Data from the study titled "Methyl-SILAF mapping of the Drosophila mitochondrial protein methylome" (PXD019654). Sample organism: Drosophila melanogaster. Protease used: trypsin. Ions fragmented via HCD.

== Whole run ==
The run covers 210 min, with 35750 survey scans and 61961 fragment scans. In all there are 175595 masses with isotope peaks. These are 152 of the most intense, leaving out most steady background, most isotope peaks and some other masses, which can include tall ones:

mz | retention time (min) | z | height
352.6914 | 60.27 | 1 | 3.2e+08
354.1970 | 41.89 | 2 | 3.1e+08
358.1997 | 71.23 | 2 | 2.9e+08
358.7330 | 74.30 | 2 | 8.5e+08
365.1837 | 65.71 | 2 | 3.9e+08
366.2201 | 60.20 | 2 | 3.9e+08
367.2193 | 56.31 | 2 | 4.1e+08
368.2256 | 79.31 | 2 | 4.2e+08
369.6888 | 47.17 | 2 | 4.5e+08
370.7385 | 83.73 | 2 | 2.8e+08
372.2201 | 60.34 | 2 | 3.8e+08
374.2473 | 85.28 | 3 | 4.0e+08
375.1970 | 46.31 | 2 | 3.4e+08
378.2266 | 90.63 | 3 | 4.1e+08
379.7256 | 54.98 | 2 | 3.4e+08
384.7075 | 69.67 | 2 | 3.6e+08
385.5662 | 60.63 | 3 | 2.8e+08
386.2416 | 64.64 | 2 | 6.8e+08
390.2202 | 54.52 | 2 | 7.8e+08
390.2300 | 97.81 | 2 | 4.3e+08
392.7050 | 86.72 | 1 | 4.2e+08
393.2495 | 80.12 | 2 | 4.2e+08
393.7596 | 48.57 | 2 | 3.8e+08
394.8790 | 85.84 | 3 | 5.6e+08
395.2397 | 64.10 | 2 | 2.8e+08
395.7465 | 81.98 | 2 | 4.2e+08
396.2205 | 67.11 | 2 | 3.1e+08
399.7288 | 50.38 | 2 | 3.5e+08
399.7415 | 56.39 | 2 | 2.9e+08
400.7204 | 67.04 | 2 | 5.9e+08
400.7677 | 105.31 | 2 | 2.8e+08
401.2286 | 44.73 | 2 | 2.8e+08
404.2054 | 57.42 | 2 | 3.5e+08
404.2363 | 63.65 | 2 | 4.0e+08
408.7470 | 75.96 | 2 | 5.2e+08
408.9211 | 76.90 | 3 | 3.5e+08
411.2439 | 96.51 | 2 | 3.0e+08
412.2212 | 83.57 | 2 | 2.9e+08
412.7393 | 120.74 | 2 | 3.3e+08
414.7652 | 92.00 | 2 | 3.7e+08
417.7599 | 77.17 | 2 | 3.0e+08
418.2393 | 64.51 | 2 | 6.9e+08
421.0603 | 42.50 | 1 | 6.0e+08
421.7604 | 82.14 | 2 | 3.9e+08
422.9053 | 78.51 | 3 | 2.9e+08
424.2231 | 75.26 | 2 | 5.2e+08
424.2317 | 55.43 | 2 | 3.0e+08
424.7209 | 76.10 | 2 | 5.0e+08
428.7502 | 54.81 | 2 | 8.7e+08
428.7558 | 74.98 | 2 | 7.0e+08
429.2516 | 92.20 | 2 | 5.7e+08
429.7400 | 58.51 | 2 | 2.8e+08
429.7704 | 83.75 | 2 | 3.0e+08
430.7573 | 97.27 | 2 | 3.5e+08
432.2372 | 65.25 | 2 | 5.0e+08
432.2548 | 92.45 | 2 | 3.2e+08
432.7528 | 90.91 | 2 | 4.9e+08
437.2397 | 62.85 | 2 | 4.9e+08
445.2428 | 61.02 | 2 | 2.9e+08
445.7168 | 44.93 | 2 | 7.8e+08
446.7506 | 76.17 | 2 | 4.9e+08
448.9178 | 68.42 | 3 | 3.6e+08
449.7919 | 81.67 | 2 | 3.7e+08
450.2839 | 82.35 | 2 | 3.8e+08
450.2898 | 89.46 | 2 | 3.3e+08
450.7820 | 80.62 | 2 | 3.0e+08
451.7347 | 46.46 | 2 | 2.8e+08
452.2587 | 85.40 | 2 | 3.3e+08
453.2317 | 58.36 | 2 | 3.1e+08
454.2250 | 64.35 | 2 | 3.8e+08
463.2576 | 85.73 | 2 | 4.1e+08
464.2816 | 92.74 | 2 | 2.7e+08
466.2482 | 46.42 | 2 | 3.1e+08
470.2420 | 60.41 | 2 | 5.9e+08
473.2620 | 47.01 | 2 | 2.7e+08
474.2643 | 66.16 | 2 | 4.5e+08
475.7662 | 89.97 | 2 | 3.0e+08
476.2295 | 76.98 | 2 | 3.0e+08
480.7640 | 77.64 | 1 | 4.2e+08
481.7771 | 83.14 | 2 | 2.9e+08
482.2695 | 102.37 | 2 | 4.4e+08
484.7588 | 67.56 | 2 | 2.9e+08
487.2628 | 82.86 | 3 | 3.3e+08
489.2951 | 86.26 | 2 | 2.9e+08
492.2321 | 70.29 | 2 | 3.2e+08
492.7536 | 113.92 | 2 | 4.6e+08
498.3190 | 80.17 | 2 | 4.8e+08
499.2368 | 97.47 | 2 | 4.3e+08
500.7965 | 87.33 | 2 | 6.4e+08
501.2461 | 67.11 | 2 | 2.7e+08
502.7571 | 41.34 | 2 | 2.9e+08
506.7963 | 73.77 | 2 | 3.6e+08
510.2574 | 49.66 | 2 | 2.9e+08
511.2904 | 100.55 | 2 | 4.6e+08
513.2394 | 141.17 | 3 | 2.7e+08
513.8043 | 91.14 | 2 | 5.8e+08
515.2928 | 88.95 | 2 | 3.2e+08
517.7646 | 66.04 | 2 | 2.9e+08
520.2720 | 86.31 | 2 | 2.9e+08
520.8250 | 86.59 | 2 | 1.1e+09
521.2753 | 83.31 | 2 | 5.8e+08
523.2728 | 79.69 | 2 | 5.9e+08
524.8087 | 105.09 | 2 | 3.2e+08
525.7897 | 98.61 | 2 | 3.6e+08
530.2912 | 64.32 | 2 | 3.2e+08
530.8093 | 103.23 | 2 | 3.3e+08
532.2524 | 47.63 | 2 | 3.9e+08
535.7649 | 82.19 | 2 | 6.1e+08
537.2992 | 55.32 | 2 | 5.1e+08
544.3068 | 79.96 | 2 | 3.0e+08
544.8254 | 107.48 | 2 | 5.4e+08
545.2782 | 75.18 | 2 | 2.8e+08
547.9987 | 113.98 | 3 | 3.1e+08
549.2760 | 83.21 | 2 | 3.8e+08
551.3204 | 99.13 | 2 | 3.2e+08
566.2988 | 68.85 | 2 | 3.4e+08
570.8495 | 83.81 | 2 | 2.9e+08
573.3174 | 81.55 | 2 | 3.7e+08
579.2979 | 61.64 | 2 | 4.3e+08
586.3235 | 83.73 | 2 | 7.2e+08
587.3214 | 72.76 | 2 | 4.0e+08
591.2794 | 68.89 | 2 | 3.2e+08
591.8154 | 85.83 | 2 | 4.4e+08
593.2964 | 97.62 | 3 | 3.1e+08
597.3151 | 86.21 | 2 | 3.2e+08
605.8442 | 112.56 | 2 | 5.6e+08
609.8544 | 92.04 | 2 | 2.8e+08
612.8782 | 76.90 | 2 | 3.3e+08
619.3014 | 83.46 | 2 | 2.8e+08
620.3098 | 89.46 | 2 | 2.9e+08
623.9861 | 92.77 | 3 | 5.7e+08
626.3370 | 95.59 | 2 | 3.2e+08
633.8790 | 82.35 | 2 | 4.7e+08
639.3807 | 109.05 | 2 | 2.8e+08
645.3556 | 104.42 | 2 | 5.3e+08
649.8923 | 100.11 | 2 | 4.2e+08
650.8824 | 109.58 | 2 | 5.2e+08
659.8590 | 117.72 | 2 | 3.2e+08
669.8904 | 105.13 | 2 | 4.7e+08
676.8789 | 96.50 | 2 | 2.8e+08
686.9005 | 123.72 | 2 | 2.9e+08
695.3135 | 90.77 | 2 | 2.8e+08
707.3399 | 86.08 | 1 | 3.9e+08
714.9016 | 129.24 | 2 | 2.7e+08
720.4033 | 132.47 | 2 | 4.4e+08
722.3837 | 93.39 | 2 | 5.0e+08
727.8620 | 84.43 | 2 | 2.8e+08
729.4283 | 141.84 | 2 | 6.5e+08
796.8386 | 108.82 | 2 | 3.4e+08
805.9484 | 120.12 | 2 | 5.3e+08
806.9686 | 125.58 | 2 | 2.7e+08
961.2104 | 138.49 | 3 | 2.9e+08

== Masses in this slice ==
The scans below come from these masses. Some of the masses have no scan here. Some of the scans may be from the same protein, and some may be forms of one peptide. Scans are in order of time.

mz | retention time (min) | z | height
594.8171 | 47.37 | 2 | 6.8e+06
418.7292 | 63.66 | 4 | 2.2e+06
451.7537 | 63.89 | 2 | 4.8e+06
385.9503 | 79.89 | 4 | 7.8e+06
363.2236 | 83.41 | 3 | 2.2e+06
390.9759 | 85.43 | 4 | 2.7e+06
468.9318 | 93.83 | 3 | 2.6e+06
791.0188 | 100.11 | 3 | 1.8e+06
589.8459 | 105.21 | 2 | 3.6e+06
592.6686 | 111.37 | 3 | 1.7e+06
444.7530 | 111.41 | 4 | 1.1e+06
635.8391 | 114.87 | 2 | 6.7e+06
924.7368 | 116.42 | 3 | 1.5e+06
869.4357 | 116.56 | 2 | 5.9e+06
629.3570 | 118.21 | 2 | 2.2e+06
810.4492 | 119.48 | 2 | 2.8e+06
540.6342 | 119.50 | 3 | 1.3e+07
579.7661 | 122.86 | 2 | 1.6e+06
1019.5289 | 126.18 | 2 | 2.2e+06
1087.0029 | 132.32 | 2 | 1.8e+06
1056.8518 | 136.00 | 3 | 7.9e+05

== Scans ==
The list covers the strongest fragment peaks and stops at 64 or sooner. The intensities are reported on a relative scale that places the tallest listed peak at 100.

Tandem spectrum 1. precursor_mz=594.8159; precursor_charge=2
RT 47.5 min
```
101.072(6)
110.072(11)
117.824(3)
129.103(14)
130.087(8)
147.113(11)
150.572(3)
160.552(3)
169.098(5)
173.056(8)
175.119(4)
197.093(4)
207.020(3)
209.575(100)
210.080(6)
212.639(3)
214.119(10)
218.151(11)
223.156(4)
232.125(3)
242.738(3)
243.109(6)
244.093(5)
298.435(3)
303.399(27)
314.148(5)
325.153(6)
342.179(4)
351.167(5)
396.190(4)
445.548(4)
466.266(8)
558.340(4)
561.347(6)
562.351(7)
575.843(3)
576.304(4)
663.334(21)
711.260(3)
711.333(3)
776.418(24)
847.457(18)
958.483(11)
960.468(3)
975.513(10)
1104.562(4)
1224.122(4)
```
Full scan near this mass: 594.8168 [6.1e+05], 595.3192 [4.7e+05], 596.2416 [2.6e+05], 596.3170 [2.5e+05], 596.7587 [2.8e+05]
Shortlist:
- VNQALSEQTAK (99%)
Fragment matches: 147.113 is y1 +K; 218.151 is y2 +A; 576.304 is y5 +EQT; 663.334 is y6 +S; 776.418 is y7 +L; 847.457 is y8 +A; 975.513 is y9 +Q; 214.119 is b2 +VN; 342.179 is b3 +Q; 129.103 is y1-H2O; 130.087 is y1-NH3; 958.483 is y9-NH3; 197.093 is b2-NH3; 325.153 is b3-NH3; 396.190 is b4-NH3; 314.148 is NQA internal; 101.072 is Imm-Q

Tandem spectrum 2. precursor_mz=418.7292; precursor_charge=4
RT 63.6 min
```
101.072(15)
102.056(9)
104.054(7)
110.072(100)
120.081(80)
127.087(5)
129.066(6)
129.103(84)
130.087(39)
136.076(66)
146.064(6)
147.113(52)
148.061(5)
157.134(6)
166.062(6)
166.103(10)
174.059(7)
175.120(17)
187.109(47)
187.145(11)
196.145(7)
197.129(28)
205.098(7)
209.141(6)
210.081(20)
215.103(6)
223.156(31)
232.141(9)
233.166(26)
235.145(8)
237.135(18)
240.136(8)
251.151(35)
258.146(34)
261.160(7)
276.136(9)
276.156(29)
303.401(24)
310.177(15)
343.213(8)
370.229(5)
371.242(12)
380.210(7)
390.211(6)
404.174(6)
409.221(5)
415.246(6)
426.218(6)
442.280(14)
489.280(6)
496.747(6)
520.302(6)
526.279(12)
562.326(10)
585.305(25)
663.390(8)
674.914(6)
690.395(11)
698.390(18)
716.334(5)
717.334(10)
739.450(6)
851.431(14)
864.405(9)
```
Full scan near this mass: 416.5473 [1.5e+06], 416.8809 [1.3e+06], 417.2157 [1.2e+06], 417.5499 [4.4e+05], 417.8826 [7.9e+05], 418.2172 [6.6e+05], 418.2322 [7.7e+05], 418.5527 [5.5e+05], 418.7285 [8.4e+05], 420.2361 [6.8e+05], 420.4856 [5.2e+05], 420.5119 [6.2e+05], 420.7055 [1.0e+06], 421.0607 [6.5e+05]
Shortlist: no peptide assigned

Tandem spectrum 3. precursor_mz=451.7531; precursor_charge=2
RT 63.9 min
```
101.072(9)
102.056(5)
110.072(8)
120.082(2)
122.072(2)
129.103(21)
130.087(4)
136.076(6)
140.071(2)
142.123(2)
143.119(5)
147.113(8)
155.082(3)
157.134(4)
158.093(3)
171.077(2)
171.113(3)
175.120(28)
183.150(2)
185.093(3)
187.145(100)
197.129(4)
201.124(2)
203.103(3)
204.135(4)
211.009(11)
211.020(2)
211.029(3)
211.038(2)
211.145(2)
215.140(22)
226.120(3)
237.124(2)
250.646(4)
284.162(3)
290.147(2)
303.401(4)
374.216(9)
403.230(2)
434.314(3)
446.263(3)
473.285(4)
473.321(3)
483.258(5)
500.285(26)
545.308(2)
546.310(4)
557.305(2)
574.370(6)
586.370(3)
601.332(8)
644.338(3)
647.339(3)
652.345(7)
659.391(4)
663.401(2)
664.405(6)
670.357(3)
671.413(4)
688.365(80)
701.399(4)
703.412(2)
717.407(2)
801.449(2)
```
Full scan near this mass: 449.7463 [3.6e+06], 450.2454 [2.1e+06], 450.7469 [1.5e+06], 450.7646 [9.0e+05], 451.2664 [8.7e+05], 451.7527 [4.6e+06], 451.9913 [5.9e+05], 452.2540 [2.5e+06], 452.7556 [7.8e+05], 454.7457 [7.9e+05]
Shortlist:
- TLSTPIDR (99%)
Fragment matches: 175.120 is y1 +R; 290.147 is y2 +D; 403.230 is y3 +I; 500.285 is y4 +P; 250.646 is y4(2+); 601.332 is y5 +T; 688.365 is y6 +S; 801.449 is y7 +L; 215.140 is b2 +TL; 158.093 is y1-NH3; 483.258 is y4-NH3; 670.357 is y6-H2O; 197.129 is b2-H2O; 284.162 is b3-H2O; 187.145 is a2; 183.150 is PI-CO internal; 201.124 is LS internal; 211.145 is PI internal

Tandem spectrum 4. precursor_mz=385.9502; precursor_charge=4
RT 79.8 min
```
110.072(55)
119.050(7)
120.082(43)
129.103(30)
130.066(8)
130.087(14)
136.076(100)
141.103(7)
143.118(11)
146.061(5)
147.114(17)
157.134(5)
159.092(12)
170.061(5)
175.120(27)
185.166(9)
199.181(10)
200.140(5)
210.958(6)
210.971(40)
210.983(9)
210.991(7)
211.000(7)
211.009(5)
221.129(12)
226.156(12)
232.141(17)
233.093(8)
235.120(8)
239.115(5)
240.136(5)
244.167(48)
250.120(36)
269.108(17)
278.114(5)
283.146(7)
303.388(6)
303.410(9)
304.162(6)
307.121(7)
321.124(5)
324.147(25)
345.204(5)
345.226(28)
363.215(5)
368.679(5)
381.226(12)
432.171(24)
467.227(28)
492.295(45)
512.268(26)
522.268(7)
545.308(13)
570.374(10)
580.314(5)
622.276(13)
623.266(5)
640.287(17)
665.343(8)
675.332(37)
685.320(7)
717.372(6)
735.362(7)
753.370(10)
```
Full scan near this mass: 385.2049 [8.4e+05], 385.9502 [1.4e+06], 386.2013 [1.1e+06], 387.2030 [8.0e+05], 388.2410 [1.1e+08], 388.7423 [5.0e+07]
Shortlist:
- LWHTTNIYMHPK (99%)
Fragment matches: 147.114 is y1 +K; 244.167 is y2 +P; 381.226 is y3 +H; 512.268 is y4 +M; 675.332 is y5 +Y; 753.370 is b6; 129.103 is y1-H2O; 130.087 is y1-NH3; 226.156 is y2-H2O; 363.215 is y3-H2O; 735.362 is b6-H2O; 368.679 is b6-NH3(2+); 432.171 is YMH internal; 110.072 is Imm-H; 136.076 is Imm-Y; 159.092 is Imm-W

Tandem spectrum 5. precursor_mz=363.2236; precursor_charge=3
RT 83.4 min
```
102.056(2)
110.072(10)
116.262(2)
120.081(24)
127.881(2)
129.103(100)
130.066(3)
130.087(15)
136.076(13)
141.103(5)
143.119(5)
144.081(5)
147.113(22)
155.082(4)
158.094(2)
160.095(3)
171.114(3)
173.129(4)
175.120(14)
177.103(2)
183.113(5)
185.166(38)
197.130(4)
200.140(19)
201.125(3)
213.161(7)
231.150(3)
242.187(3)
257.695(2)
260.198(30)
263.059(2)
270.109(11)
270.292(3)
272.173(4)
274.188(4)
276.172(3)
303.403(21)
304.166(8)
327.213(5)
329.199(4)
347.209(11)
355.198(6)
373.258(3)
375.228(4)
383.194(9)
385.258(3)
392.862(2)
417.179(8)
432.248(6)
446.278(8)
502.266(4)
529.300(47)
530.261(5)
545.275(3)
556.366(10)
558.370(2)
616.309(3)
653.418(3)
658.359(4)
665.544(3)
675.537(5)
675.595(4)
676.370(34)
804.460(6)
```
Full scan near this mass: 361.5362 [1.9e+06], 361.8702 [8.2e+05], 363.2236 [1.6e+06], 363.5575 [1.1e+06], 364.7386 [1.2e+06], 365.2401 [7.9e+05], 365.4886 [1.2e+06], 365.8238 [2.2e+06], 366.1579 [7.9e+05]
Shortlist:
- LVAKFPGDLK (99%)
Fragment matches: 147.113 is y1 +K; 260.198 is y2 +L; 375.228 is y3 +D; 432.248 is y4 +G; 529.300 is y5 +P; 676.370 is y6 +F; 804.460 is y7 +K; 213.161 is b2 +LV; 129.103 is y1-H2O; 130.087 is y1-NH3; 242.187 is y2-H2O; 658.359 is y6-H2O; 185.166 is a2; 270.109 is PGD internal; 347.209 is AKF internal; 383.194 is PGDL internal; 417.179 is FPGD internal; 446.278 is VAKF internal; 120.081 is Imm-F

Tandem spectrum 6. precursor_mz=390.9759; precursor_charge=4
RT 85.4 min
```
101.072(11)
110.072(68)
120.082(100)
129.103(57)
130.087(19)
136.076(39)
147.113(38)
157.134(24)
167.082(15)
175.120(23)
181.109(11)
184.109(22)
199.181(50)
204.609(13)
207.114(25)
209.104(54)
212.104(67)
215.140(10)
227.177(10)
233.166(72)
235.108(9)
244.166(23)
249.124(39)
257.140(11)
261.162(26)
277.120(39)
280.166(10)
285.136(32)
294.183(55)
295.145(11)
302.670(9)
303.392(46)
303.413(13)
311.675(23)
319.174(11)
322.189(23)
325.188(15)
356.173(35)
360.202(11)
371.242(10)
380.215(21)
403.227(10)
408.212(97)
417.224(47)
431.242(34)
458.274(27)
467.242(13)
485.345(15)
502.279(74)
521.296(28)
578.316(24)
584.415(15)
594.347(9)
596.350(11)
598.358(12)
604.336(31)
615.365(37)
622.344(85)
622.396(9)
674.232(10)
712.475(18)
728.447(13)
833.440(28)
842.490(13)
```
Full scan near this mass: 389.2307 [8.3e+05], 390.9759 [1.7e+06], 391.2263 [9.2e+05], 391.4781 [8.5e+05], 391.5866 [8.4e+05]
Shortlist:
- RNHLTPNLLAHFK (99%)
Fragment matches: 147.113 is y1 +K; 294.183 is y2 +F; 431.242 is y3 +H; 502.279 is y4 +A; 615.365 is y5 +L; 728.447 is y6 +L; 842.490 is y7 +N; 408.212 is b3 +RNH; 204.609 is b3(2+); 521.296 is b4 +L; 622.344 is b5 +T; 311.675 is b5(2+); 360.202 is b6(2+) +P; 833.440 is b7 +N; 417.224 is b7(2+); 129.103 is y1-H2O; 130.087 is y1-NH3; 604.336 is b5-H2O; 302.670 is b5-H2O(2+); 380.215 is a3; 594.347 is a5; 181.109 is AH-CO internal; 184.109 is PN-CO internal; 199.181 is LL-CO internal; 209.104 is AH internal; 212.104 is PN internal; 215.140 is LT internal; 227.177 is LL internal; 257.140 is HF-CO internal; 285.136 is HF internal; 322.189 is LAH internal; 325.188 is PNL internal; 356.173 is AHF internal; 110.072 is Imm-H; 120.082 is Imm-F

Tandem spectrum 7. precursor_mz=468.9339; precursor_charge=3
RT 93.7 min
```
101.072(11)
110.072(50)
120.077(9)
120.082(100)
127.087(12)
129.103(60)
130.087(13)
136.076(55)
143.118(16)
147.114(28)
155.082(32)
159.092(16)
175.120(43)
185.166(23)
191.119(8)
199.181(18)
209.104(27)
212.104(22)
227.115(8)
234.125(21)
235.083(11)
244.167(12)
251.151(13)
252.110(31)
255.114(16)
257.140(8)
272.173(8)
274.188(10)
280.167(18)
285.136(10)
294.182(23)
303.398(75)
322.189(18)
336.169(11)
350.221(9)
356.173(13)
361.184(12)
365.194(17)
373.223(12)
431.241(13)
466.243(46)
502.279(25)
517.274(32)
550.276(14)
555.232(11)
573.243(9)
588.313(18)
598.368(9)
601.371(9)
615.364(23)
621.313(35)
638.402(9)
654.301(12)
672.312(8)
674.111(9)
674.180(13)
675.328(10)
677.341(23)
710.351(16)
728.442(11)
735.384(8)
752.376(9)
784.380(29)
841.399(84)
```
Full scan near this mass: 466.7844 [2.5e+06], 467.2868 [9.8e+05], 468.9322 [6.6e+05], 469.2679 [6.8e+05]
Relative to scan 6, this peptide measures about 156.09 Da lighter. Recurring here: scan 6's y1, y2, y3, y4, y5 and y6. Shifted by that mass: that scan's b3 to 252.110 (b2 here), b4 to 365.194 (b3 here), b5 to 466.243 (b4 here), b7 to 677.341 (b6 here).
Shortlist:
- NHLTPNLLAHFK (99%)
Fragment matches: 147.114 is y1 +K; 294.182 is y2 +F; 431.241 is y3 +H; 502.279 is y4 +A; 615.364 is y5 +L; 728.442 is y6 +L; 252.110 is b2 +NH; 365.194 is b3 +L; 466.243 is b4 +T; 677.341 is b6 +PN; 129.103 is y1-H2O; 130.087 is y1-NH3; 235.083 is b2-NH3; 322.189 is LAH internal; 356.173 is AHF internal; 110.072 is Imm-H; 120.082 is Imm-F

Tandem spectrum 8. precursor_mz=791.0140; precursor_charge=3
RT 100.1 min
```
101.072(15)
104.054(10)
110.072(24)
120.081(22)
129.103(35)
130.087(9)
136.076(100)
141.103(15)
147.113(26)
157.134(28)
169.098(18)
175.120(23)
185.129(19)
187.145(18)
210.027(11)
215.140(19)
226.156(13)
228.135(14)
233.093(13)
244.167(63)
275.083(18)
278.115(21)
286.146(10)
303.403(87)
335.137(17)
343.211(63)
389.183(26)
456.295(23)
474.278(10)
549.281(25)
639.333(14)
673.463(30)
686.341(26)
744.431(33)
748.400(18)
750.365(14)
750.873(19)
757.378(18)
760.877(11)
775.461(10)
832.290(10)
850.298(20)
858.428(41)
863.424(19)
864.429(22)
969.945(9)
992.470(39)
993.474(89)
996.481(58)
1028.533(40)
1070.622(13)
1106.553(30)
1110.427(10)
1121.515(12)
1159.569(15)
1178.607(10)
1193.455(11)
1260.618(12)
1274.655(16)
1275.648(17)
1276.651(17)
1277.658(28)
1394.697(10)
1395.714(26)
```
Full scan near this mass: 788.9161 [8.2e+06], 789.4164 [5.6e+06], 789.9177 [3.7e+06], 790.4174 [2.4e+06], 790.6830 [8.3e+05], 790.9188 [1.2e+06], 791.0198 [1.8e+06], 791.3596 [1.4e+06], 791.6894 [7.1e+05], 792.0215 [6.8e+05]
Shortlist:
- NC(+57.02)YHGMSPYTMGLTAHSTWR isolated at M+1 (99%)
Fragment matches: 175.120 is y1 +R; 549.281 is y4 +STW; 686.341 is y5 +H; 757.378 is y6 +A; 858.428 is y7 +T; 1028.533 is y9 +GL; 1159.569 is y10 +M; 1260.618 is y11 +T; 760.877 is y13(2+) +PY; 275.083 is b2 +NC(+57.02); 850.298 is b7; 1110.427 is b9 +PY; 832.290 is b7-H2O; 1193.455 is b10-H2O; 104.054 is Imm-M; 110.072 is Imm-H; 136.076 is Imm-Y

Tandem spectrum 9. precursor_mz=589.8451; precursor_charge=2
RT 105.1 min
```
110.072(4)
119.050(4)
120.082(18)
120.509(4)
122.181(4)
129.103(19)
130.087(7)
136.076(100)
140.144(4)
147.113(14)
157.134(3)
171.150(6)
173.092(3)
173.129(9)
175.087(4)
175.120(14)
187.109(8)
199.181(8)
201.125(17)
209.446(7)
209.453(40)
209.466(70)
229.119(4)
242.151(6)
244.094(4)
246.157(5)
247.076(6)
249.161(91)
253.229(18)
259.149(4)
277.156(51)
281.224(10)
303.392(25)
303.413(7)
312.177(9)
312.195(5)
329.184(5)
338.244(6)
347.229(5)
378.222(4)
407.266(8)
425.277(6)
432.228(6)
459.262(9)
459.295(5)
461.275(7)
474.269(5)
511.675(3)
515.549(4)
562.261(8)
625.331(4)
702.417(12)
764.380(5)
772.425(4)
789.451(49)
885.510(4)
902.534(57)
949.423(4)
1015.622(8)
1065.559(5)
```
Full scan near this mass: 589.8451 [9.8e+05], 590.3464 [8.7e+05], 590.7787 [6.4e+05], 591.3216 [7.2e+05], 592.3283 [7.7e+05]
Shortlist:
- YLLSIQNSIK (99%)
Fragment matches: 147.113 is y1 +K; 347.229 is y3 +SI; 461.275 is y4 +N; 702.417 is y6 +IQ; 789.451 is y7 +S; 902.534 is y8 +L; 1015.622 is y9 +L; 277.156 is b2 +YL; 129.103 is y1-H2O; 130.087 is y1-NH3; 772.425 is y7-NH3; 885.510 is y8-NH3; 459.262 is b4-H2O; 249.161 is a2; 173.129 is LS-CO internal; 201.125 is LS internal; 242.151 is IQ internal; 329.184 is SIQ internal; 136.076 is Imm-Y

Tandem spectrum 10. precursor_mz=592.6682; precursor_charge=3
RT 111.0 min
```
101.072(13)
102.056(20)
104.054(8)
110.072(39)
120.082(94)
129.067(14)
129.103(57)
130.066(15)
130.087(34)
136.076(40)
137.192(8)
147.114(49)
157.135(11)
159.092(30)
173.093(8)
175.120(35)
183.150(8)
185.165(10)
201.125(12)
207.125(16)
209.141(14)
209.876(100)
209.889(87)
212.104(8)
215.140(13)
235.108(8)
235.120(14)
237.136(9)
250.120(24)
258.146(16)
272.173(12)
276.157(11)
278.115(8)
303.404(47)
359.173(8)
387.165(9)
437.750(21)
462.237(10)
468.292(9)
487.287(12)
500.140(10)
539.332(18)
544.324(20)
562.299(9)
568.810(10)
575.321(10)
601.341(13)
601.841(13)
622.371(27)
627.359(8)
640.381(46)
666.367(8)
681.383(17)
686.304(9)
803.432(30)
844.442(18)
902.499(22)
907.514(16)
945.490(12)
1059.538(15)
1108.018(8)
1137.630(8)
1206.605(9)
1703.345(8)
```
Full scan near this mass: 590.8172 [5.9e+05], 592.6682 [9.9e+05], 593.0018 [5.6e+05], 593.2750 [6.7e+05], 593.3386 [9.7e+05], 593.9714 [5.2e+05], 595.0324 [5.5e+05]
Shortlist:
- RTPLATPHVLDIWEK (99%)
Fragment matches: 147.114 is y1 +K; 276.157 is y2 +E; 462.237 is y3 +W; 575.321 is y4 +I; 803.432 is y6 +LD; 902.499 is y7 +V; 568.810 is y9(2+) +PH; 468.292 is b4; 539.332 is b5 +A; 640.381 is b6 +T; 437.750 is b8(2+) +PH; 487.287 is b9(2+) +V; 601.341 is b11(2+) +LD; 129.103 is y1-H2O; 130.087 is y1-NH3; 258.146 is y2-H2O; 622.371 is b6-H2O; 562.299 is PHVLD internal; 102.056 is Imm-E; 110.072 is Imm-H; 159.092 is Imm-W; 601.841 is b11(2+) isotope

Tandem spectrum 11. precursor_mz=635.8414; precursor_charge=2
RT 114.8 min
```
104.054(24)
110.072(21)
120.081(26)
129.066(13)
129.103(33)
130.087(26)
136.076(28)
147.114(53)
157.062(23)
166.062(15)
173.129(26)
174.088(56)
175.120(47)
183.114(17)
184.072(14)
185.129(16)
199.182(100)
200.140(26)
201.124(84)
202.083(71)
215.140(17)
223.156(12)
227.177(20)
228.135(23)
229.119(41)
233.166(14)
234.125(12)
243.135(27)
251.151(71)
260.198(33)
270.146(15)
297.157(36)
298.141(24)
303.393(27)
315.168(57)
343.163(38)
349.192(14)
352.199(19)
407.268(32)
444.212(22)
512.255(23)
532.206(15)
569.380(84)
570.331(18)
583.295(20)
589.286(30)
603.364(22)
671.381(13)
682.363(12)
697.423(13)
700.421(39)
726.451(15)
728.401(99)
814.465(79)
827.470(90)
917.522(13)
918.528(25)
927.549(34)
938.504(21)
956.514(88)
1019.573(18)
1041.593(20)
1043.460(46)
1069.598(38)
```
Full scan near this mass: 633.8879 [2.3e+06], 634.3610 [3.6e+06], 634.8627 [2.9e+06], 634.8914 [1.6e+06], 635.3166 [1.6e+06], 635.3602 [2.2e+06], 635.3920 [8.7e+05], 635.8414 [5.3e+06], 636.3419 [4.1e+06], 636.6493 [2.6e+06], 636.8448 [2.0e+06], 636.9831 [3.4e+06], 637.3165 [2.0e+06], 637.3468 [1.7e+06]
Shortlist:
- NSLEVGTYFLK (99%)
Fragment matches: 147.114 is y1 +K; 260.198 is y2 +L; 407.268 is y3 +F; 570.331 is y4 +Y; 671.381 is y5 +T; 728.401 is y6 +G; 827.470 is y7 +V; 956.514 is y8 +E; 1069.598 is y9 +L; 202.083 is b2 +NS; 315.168 is b3 +L; 444.212 is b4 +E; 129.103 is y1-H2O; 130.087 is y1-NH3; 938.504 is y8-H2O; 184.072 is b2-H2O; 297.157 is b3-H2O; 298.141 is b3-NH3; 174.088 is a2; 120.081 is Imm-F; 136.076 is Imm-Y
Likely interfering peptide: LIDDMVAYAMK [z=2] - 227.177 is b2; 349.192 is y3; 512.255 is y4; 583.295 is y5; 682.363 is y6; 1043.460 is y9

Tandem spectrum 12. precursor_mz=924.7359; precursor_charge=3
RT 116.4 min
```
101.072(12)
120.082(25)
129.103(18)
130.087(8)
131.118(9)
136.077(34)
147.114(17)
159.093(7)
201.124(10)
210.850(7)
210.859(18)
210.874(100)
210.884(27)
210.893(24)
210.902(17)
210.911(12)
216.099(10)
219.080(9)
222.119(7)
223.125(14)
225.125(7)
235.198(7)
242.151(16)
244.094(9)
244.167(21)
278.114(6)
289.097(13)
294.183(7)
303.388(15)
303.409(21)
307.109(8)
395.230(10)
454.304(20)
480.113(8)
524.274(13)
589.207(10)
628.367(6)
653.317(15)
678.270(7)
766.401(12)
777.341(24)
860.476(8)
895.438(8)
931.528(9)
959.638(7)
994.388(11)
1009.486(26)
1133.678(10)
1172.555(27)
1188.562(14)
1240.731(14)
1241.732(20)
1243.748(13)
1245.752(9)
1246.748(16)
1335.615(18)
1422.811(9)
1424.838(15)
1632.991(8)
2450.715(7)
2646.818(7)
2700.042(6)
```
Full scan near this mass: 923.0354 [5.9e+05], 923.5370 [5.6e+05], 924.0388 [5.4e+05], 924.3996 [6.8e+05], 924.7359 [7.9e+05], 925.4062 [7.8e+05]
Shortlist:
- KC(+57.02)QC(+57.02)TVGC(+57.02)QAGDAYYNELEETFK isolated at M+1 (98%)
Fragment matches: 147.114 is y1 +K; 294.183 is y2 +F; 395.230 is y3 +T; 524.274 is y4 +E; 653.317 is y5 +E; 766.401 is y6 +L; 895.438 is y7 +E; 1009.486 is y8 +N; 1172.555 is y9 +Y; 1335.615 is y10 +Y; 678.270 is b5; 777.341 is b6 +V; 994.388 is b8 +GC(+57.02); 129.103 is y1-H2O; 130.087 is y1-NH3; 244.094 is AGD internal; 101.072 is Imm-Q; 120.082 is Imm-F; 136.077 is Imm-Y

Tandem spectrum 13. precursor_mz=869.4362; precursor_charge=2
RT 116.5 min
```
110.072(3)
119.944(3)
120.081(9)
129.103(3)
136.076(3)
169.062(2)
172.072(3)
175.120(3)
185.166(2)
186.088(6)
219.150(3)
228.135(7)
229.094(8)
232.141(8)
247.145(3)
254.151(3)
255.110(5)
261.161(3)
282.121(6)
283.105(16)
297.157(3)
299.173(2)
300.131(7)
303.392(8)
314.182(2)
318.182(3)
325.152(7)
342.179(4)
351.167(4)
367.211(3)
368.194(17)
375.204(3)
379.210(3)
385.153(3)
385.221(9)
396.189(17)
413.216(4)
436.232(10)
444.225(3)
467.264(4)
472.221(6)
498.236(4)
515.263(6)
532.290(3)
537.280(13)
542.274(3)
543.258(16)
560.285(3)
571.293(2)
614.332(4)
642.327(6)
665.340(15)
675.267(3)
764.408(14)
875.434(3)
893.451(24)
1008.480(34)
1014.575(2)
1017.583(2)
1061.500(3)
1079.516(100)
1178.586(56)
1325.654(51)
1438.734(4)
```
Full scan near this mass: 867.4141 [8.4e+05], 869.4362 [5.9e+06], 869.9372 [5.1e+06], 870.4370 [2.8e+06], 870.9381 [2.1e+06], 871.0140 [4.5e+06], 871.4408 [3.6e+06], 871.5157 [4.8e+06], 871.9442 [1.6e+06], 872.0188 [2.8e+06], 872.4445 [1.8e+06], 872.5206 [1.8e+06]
Shortlist:
- ANGGLFVADEVQTGFGR (95%)
Fragment matches: 175.120 is y1 +R; 232.141 is y2 +G; 379.210 is y3 +F; 436.232 is y4 +G; 537.280 is y5 +T; 665.340 is y6 +Q; 764.408 is y7 +V; 893.451 is y8 +E; 1008.480 is y9 +D; 1079.516 is y10 +A; 1178.586 is y11 +V; 1325.654 is y12 +F; 1438.734 is y13 +L; 186.088 is b2 +AN; 300.131 is b4 +GG; 413.216 is b5 +L; 560.285 is b6 +F; 875.434 is y8-H2O; 1061.500 is y10-H2O; 169.062 is b2-NH3; 282.121 is b4-H2O; 283.105 is b4-NH3; 396.189 is b5-NH3; 542.274 is b6-H2O; 543.258 is b6-NH3; 642.327 is b7-NH3; 385.221 is a5; 532.290 is a6; 172.072 is NG internal; 219.150 is FV-CO internal; 228.135 is VQ internal; 229.094 is NGG internal; 247.145 is FV internal; 261.161 is LF internal; 318.182 is GLF internal; 342.179 is NGGL internal; 375.204 is GGLF internal; 120.081 is Imm-F

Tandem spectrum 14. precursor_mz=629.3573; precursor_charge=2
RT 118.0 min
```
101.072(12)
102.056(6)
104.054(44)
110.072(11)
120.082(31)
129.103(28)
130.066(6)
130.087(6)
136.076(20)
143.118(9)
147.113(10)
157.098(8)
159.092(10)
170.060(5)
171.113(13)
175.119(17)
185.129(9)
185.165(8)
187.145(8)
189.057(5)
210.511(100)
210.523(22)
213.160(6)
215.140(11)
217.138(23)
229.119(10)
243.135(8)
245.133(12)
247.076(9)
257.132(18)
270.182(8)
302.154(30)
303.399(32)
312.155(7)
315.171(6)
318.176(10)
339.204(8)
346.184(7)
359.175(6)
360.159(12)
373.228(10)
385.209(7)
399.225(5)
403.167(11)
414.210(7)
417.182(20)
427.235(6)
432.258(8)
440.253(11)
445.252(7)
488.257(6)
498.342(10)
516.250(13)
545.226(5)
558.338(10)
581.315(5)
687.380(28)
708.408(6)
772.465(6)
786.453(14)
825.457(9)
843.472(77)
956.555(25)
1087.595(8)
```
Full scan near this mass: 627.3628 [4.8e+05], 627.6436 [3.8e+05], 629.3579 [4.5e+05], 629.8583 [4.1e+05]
Shortlist:
- GLMIGVELVGNR (99%)
Fragment matches: 175.119 is y1 +R; 346.184 is y3 +GN; 445.252 is y4 +V; 558.338 is y5 +L; 687.380 is y6 +E; 786.453 is y7 +V; 843.472 is y8 +G; 956.555 is y9 +I; 1087.595 is y10 +M; 171.113 is b2 +GL; 302.154 is b3 +M; 825.457 is y8-H2O; 143.118 is a2; 270.182 is IGV internal; 399.225 is IGVE internal; 102.056 is Imm-E; 104.054 is Imm-M

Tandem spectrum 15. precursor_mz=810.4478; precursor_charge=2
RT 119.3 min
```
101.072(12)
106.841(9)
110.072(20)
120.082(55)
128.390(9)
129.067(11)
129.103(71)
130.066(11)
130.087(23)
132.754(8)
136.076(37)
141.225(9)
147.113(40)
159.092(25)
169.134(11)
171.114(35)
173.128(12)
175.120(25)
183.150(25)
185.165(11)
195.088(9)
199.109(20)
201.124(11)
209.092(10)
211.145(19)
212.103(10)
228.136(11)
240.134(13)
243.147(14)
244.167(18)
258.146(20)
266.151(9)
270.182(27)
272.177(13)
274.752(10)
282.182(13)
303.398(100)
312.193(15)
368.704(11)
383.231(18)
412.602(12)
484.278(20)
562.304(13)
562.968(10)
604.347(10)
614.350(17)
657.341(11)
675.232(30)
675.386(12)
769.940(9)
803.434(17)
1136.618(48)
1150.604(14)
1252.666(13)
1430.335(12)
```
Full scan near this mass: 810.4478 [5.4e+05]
Against scan 10, the neutral mass is about 156.10 Da lighter. Recurring here: that scan's y1 and y6. Shifted by that mass: scan 10's b4 to 312.193 (b3 here), b5 to 383.231 (b4 here), b6 to 484.278 (b5 here).
Shortlist:
- TPLATPHVLDIWEK (90%)
Fragment matches: 147.113 is y1 +K; 803.434 is y6; 1136.618 is y9 +PHV; 199.109 is b2 +TP; 312.193 is b3 +L; 383.231 is b4 +A; 484.278 is b5 +T; 129.103 is y1-H2O; 130.087 is y1-NH3; 258.146 is y2-H2O; 171.114 is a2; 282.182 is PLA internal; 562.304 is PHVLD internal; 675.386 is PHVLDI internal; 110.072 is Imm-H; 159.092 is Imm-W

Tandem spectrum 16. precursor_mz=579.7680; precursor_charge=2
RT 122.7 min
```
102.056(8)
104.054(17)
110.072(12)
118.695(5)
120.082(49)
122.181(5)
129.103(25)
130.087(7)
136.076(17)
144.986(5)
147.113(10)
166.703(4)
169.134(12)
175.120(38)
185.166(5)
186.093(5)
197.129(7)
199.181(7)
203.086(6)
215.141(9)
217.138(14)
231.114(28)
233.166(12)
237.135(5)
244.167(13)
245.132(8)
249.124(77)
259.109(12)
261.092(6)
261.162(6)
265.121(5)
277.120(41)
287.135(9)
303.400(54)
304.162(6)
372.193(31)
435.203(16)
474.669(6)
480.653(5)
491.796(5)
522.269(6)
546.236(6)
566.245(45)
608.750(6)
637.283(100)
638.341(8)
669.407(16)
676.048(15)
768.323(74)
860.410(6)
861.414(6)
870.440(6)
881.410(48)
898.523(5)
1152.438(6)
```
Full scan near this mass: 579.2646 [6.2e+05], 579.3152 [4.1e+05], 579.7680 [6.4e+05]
Shortlist:
- EFLMAMMER isolated at M+1 (99%)
Fragment matches: 175.120 is y1 +R; 304.162 is y2 +E; 435.203 is y3 +M; 566.245 is y4 +M; 637.283 is y5 +A; 768.323 is y6 +M; 881.410 is y7 +L; 277.120 is b2 +EF; 287.135 is y2-NH3; 259.109 is b2-H2O; 372.193 is b3-H2O; 102.056 is a1; 249.124 is a2; 203.086 is MA internal; 217.138 is LM-CO internal; 233.166 is FL-CO internal; 245.132 is LM internal; 261.092 is ME internal; 261.162 is FL internal; 104.054 is Imm-M; 120.082 is Imm-F

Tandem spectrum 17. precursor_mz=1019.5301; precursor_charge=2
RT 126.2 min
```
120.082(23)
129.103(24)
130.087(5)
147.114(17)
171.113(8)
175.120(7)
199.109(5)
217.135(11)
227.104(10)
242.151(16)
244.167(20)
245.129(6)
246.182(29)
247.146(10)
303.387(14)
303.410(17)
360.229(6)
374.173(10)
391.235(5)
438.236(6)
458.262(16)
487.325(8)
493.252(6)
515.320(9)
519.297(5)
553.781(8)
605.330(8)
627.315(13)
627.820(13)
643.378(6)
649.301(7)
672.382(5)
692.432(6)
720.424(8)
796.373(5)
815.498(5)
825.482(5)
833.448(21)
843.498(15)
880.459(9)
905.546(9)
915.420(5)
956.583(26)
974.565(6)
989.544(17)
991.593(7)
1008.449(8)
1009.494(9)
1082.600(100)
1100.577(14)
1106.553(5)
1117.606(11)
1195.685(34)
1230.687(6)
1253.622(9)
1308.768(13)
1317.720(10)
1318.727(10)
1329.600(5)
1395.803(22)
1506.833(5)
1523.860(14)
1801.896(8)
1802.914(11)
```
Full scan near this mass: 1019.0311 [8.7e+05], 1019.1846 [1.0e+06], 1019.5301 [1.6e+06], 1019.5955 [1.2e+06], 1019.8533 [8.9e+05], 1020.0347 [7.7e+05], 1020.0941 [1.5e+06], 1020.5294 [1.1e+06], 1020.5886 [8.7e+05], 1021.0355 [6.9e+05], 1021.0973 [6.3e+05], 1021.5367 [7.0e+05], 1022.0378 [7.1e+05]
Shortlist:
- VAAMFAESIQGVGGTVQFPK isolated at M+1 (99%)
Fragment matches: 147.114 is y1 +K; 244.167 is y2 +P; 391.235 is y3 +F; 519.297 is y4 +Q; 833.448 is y8; 989.544 is y10 +GV; 1117.606 is y11 +Q; 1230.687 is y12 +I; 1317.720 is y13 +S; 171.113 is b2 +VA; 242.151 is b3 +A; 129.103 is y1-H2O; 130.087 is y1-NH3; 1100.577 is y11-NH3; 120.082 is Imm-F; 1318.727 is y13 isotope

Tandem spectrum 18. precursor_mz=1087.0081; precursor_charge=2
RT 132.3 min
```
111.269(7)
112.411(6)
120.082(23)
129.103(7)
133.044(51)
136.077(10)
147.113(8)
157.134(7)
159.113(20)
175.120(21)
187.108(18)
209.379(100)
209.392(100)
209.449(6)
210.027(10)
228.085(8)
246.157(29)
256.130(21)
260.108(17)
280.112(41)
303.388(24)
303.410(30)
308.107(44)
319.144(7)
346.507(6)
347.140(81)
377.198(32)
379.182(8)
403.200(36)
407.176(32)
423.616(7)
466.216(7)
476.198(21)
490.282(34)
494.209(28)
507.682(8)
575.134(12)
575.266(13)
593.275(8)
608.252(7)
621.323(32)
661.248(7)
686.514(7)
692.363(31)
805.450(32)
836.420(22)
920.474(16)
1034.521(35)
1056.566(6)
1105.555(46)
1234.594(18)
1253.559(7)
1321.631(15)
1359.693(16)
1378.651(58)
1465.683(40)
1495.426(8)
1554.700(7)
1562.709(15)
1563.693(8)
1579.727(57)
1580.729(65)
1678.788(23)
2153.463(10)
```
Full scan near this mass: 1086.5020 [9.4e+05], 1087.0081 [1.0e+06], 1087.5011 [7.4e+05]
Shortlist:
- SVC(+57.02)FVNSGSEANDLAMLMAR isolated at M+1 (99%)
Fragment matches: 175.120 is y1 +R; 246.157 is y2 +A; 377.198 is y3 +M; 490.282 is y4 +L; 621.323 is y5 +M; 692.363 is y6 +A; 805.450 is y7 +L; 920.474 is y8 +D; 1034.521 is y9 +N; 1105.555 is y10 +A; 1234.594 is y11 +E; 1321.631 is y12 +S; 1378.651 is y13 +G; 1465.683 is y14 +S; 1579.727 is y15 +N; 1678.788 is y16 +V; 187.108 is b2 +SV; 347.140 is b3 +C(+57.02); 494.209 is b4 +F; 593.275 is b5 +V; 1562.709 is y15-NH3; 476.198 is b4-H2O; 575.266 is b5-H2O; 159.113 is a2; 319.144 is a3; 466.216 is a4; 260.108 is VC(+57.02) internal; 280.112 is C(+57.02)F-CO internal; 308.107 is C(+57.02)F internal; 407.176 is VC(+57.02)F internal; 120.082 is Imm-F; 133.044 is Imm-C(cam); 1580.729 is y15 isotope

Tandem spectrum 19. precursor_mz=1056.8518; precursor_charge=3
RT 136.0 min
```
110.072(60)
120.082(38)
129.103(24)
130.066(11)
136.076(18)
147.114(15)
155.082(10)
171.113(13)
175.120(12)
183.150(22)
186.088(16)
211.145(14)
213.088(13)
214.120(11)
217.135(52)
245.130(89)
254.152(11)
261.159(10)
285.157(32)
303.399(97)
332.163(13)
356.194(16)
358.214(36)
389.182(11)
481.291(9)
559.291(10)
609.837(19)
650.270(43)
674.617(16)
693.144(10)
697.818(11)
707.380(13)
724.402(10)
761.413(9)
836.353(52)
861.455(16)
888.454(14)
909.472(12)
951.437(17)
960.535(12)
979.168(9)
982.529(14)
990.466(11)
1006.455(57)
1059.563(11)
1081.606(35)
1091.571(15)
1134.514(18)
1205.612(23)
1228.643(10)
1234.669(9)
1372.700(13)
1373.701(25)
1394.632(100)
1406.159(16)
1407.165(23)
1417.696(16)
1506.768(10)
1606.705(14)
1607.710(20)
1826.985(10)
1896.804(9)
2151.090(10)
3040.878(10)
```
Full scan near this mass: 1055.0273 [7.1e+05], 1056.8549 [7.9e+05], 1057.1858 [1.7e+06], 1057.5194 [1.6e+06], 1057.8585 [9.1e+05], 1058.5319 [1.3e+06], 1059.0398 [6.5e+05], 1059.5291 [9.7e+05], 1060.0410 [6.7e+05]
Shortlist:
- FPLPGVNSGLVHVMNPDPYQGIWGGSNC(+57.02)R (90%)
Fragment matches: 175.120 is y1 +R; 650.270 is y6; 836.353 is y7 +W; 1006.455 is y9 +GI; 1134.514 is y10 +Q; 1394.632 is y12 +PY; 697.818 is y12(2+); 1606.705 is y14 +PD; 1406.159 is y26(2+); 245.130 is b2 +FP; 358.214 is b3 +L; 1081.606 is b11; 609.837 is b12(2+) +H; 1417.696 is b27(2+); 217.135 is a2; 155.082 is PG internal; 171.113 is GL internal; 183.150 is PL-CO internal; 186.088 is QG internal; 211.145 is PL internal; 213.088 is PD internal; 214.120 is VN internal; 254.152 is PGV internal; 389.182 is PYQ internal; 559.291 is PYQGI internal; 110.072 is Imm-H; 120.082 is Imm-F; 136.076 is Imm-Y; 1607.710 is y14 isotope

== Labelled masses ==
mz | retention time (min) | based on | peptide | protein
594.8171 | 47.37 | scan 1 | VNQALSEQTAK | Alanine--glyoxylate aminotransferase 2, mitochondrial (Q95TT3)
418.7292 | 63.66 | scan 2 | unassigned | -
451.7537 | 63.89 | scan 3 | TLSTPIDR | Hsc20
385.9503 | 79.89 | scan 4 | LWHTTNIYMHPK | Alanine--glyoxylate aminotransferase 2, mitochondrial (Q95TT3)
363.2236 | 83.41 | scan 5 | LVAKFPGDLK | Alanine--glyoxylate aminotransferase 2, mitochondrial (Q95TT3)
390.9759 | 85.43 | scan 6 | RNHLTPNLLAHFK | a variant or close relative of Alanine--glyoxylate aminotransferase 2, mitochondrial (Q95TT3)
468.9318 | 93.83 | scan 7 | NHLTPNLLAHFK | a variant or close relative of Alanine--glyoxylate aminotransferase 2, mitochondrial (Q95TT3)
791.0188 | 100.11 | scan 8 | NC(+57.02)YHGMSPYTMGLTAHSTWR isolated at M+1 | Alanine--glyoxylate aminotransferase 2, mitochondrial (Q95TT3)
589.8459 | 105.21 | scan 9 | YLLSIQNSIK | Hsc20
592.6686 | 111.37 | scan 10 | RTPLATPHVLDIWEK | Alanine--glyoxylate aminotransferase 2, mitochondrial (Q95TT3)
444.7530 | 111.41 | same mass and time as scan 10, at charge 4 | RTPLATPHVLDIWEK | Alanine--glyoxylate aminotransferase 2, mitochondrial (Q95TT3)
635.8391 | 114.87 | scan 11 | NSLEVGTYFLK | Alanine--glyoxylate aminotransferase 2, mitochondrial (Q95TT3)
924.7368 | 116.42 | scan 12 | KC(+57.02)QC(+57.02)TVGC(+57.02)QAGDAYYNELEETFK isolated at M+1 | Alanine--glyoxylate aminotransferase 2, mitochondrial (Q95TT3)
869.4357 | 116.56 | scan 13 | ANGGLFVADEVQTGFGR | Alanine--glyoxylate aminotransferase 2, mitochondrial (Q95TT3)
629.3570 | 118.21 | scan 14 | GLMIGVELVGNR | Alanine--glyoxylate aminotransferase 2, mitochondrial (Q95TT3)
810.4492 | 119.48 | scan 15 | TPLATPHVLDIWEK | Alanine--glyoxylate aminotransferase 2, mitochondrial (Q95TT3)
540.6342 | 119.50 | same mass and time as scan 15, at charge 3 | TPLATPHVLDIWEK | Alanine--glyoxylate aminotransferase 2, mitochondrial (Q95TT3)
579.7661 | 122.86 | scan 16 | EFLMAMMER isolated at M+1 | Hsc20
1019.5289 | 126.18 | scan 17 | VAAMFAESIQGVGGTVQFPK isolated at M+1 | Alanine--glyoxylate aminotransferase 2, mitochondrial (Q95TT3)
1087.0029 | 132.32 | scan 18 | SVC(+57.02)FVNSGSEANDLAMLMAR isolated at M+1 | Alanine--glyoxylate aminotransferase 2, mitochondrial (Q95TT3)
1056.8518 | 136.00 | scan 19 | FPLPGVNSGLVHVMNPDPYQGIWGGSNC(+57.02)R | Alanine--glyoxylate aminotransferase 2, mitochondrial (Q95TT3)

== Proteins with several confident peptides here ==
- Scans 1, 4, 5, 6, 7, 8, 10, 11, 12, 13, 14, 15, 17, 18 and 19: 15 peptides of Alanine--glyoxylate aminotransferase 2, mitochondrial (CG11241, Q95TT3) or of its close relatives.
- Scans 3, 9 and 16: 3 peptides of Heat shock protein cognate 20 (Hsc20, A8JNT7). These scans cover residues 133-140, 162-170 and 222-231 of its 240 residues.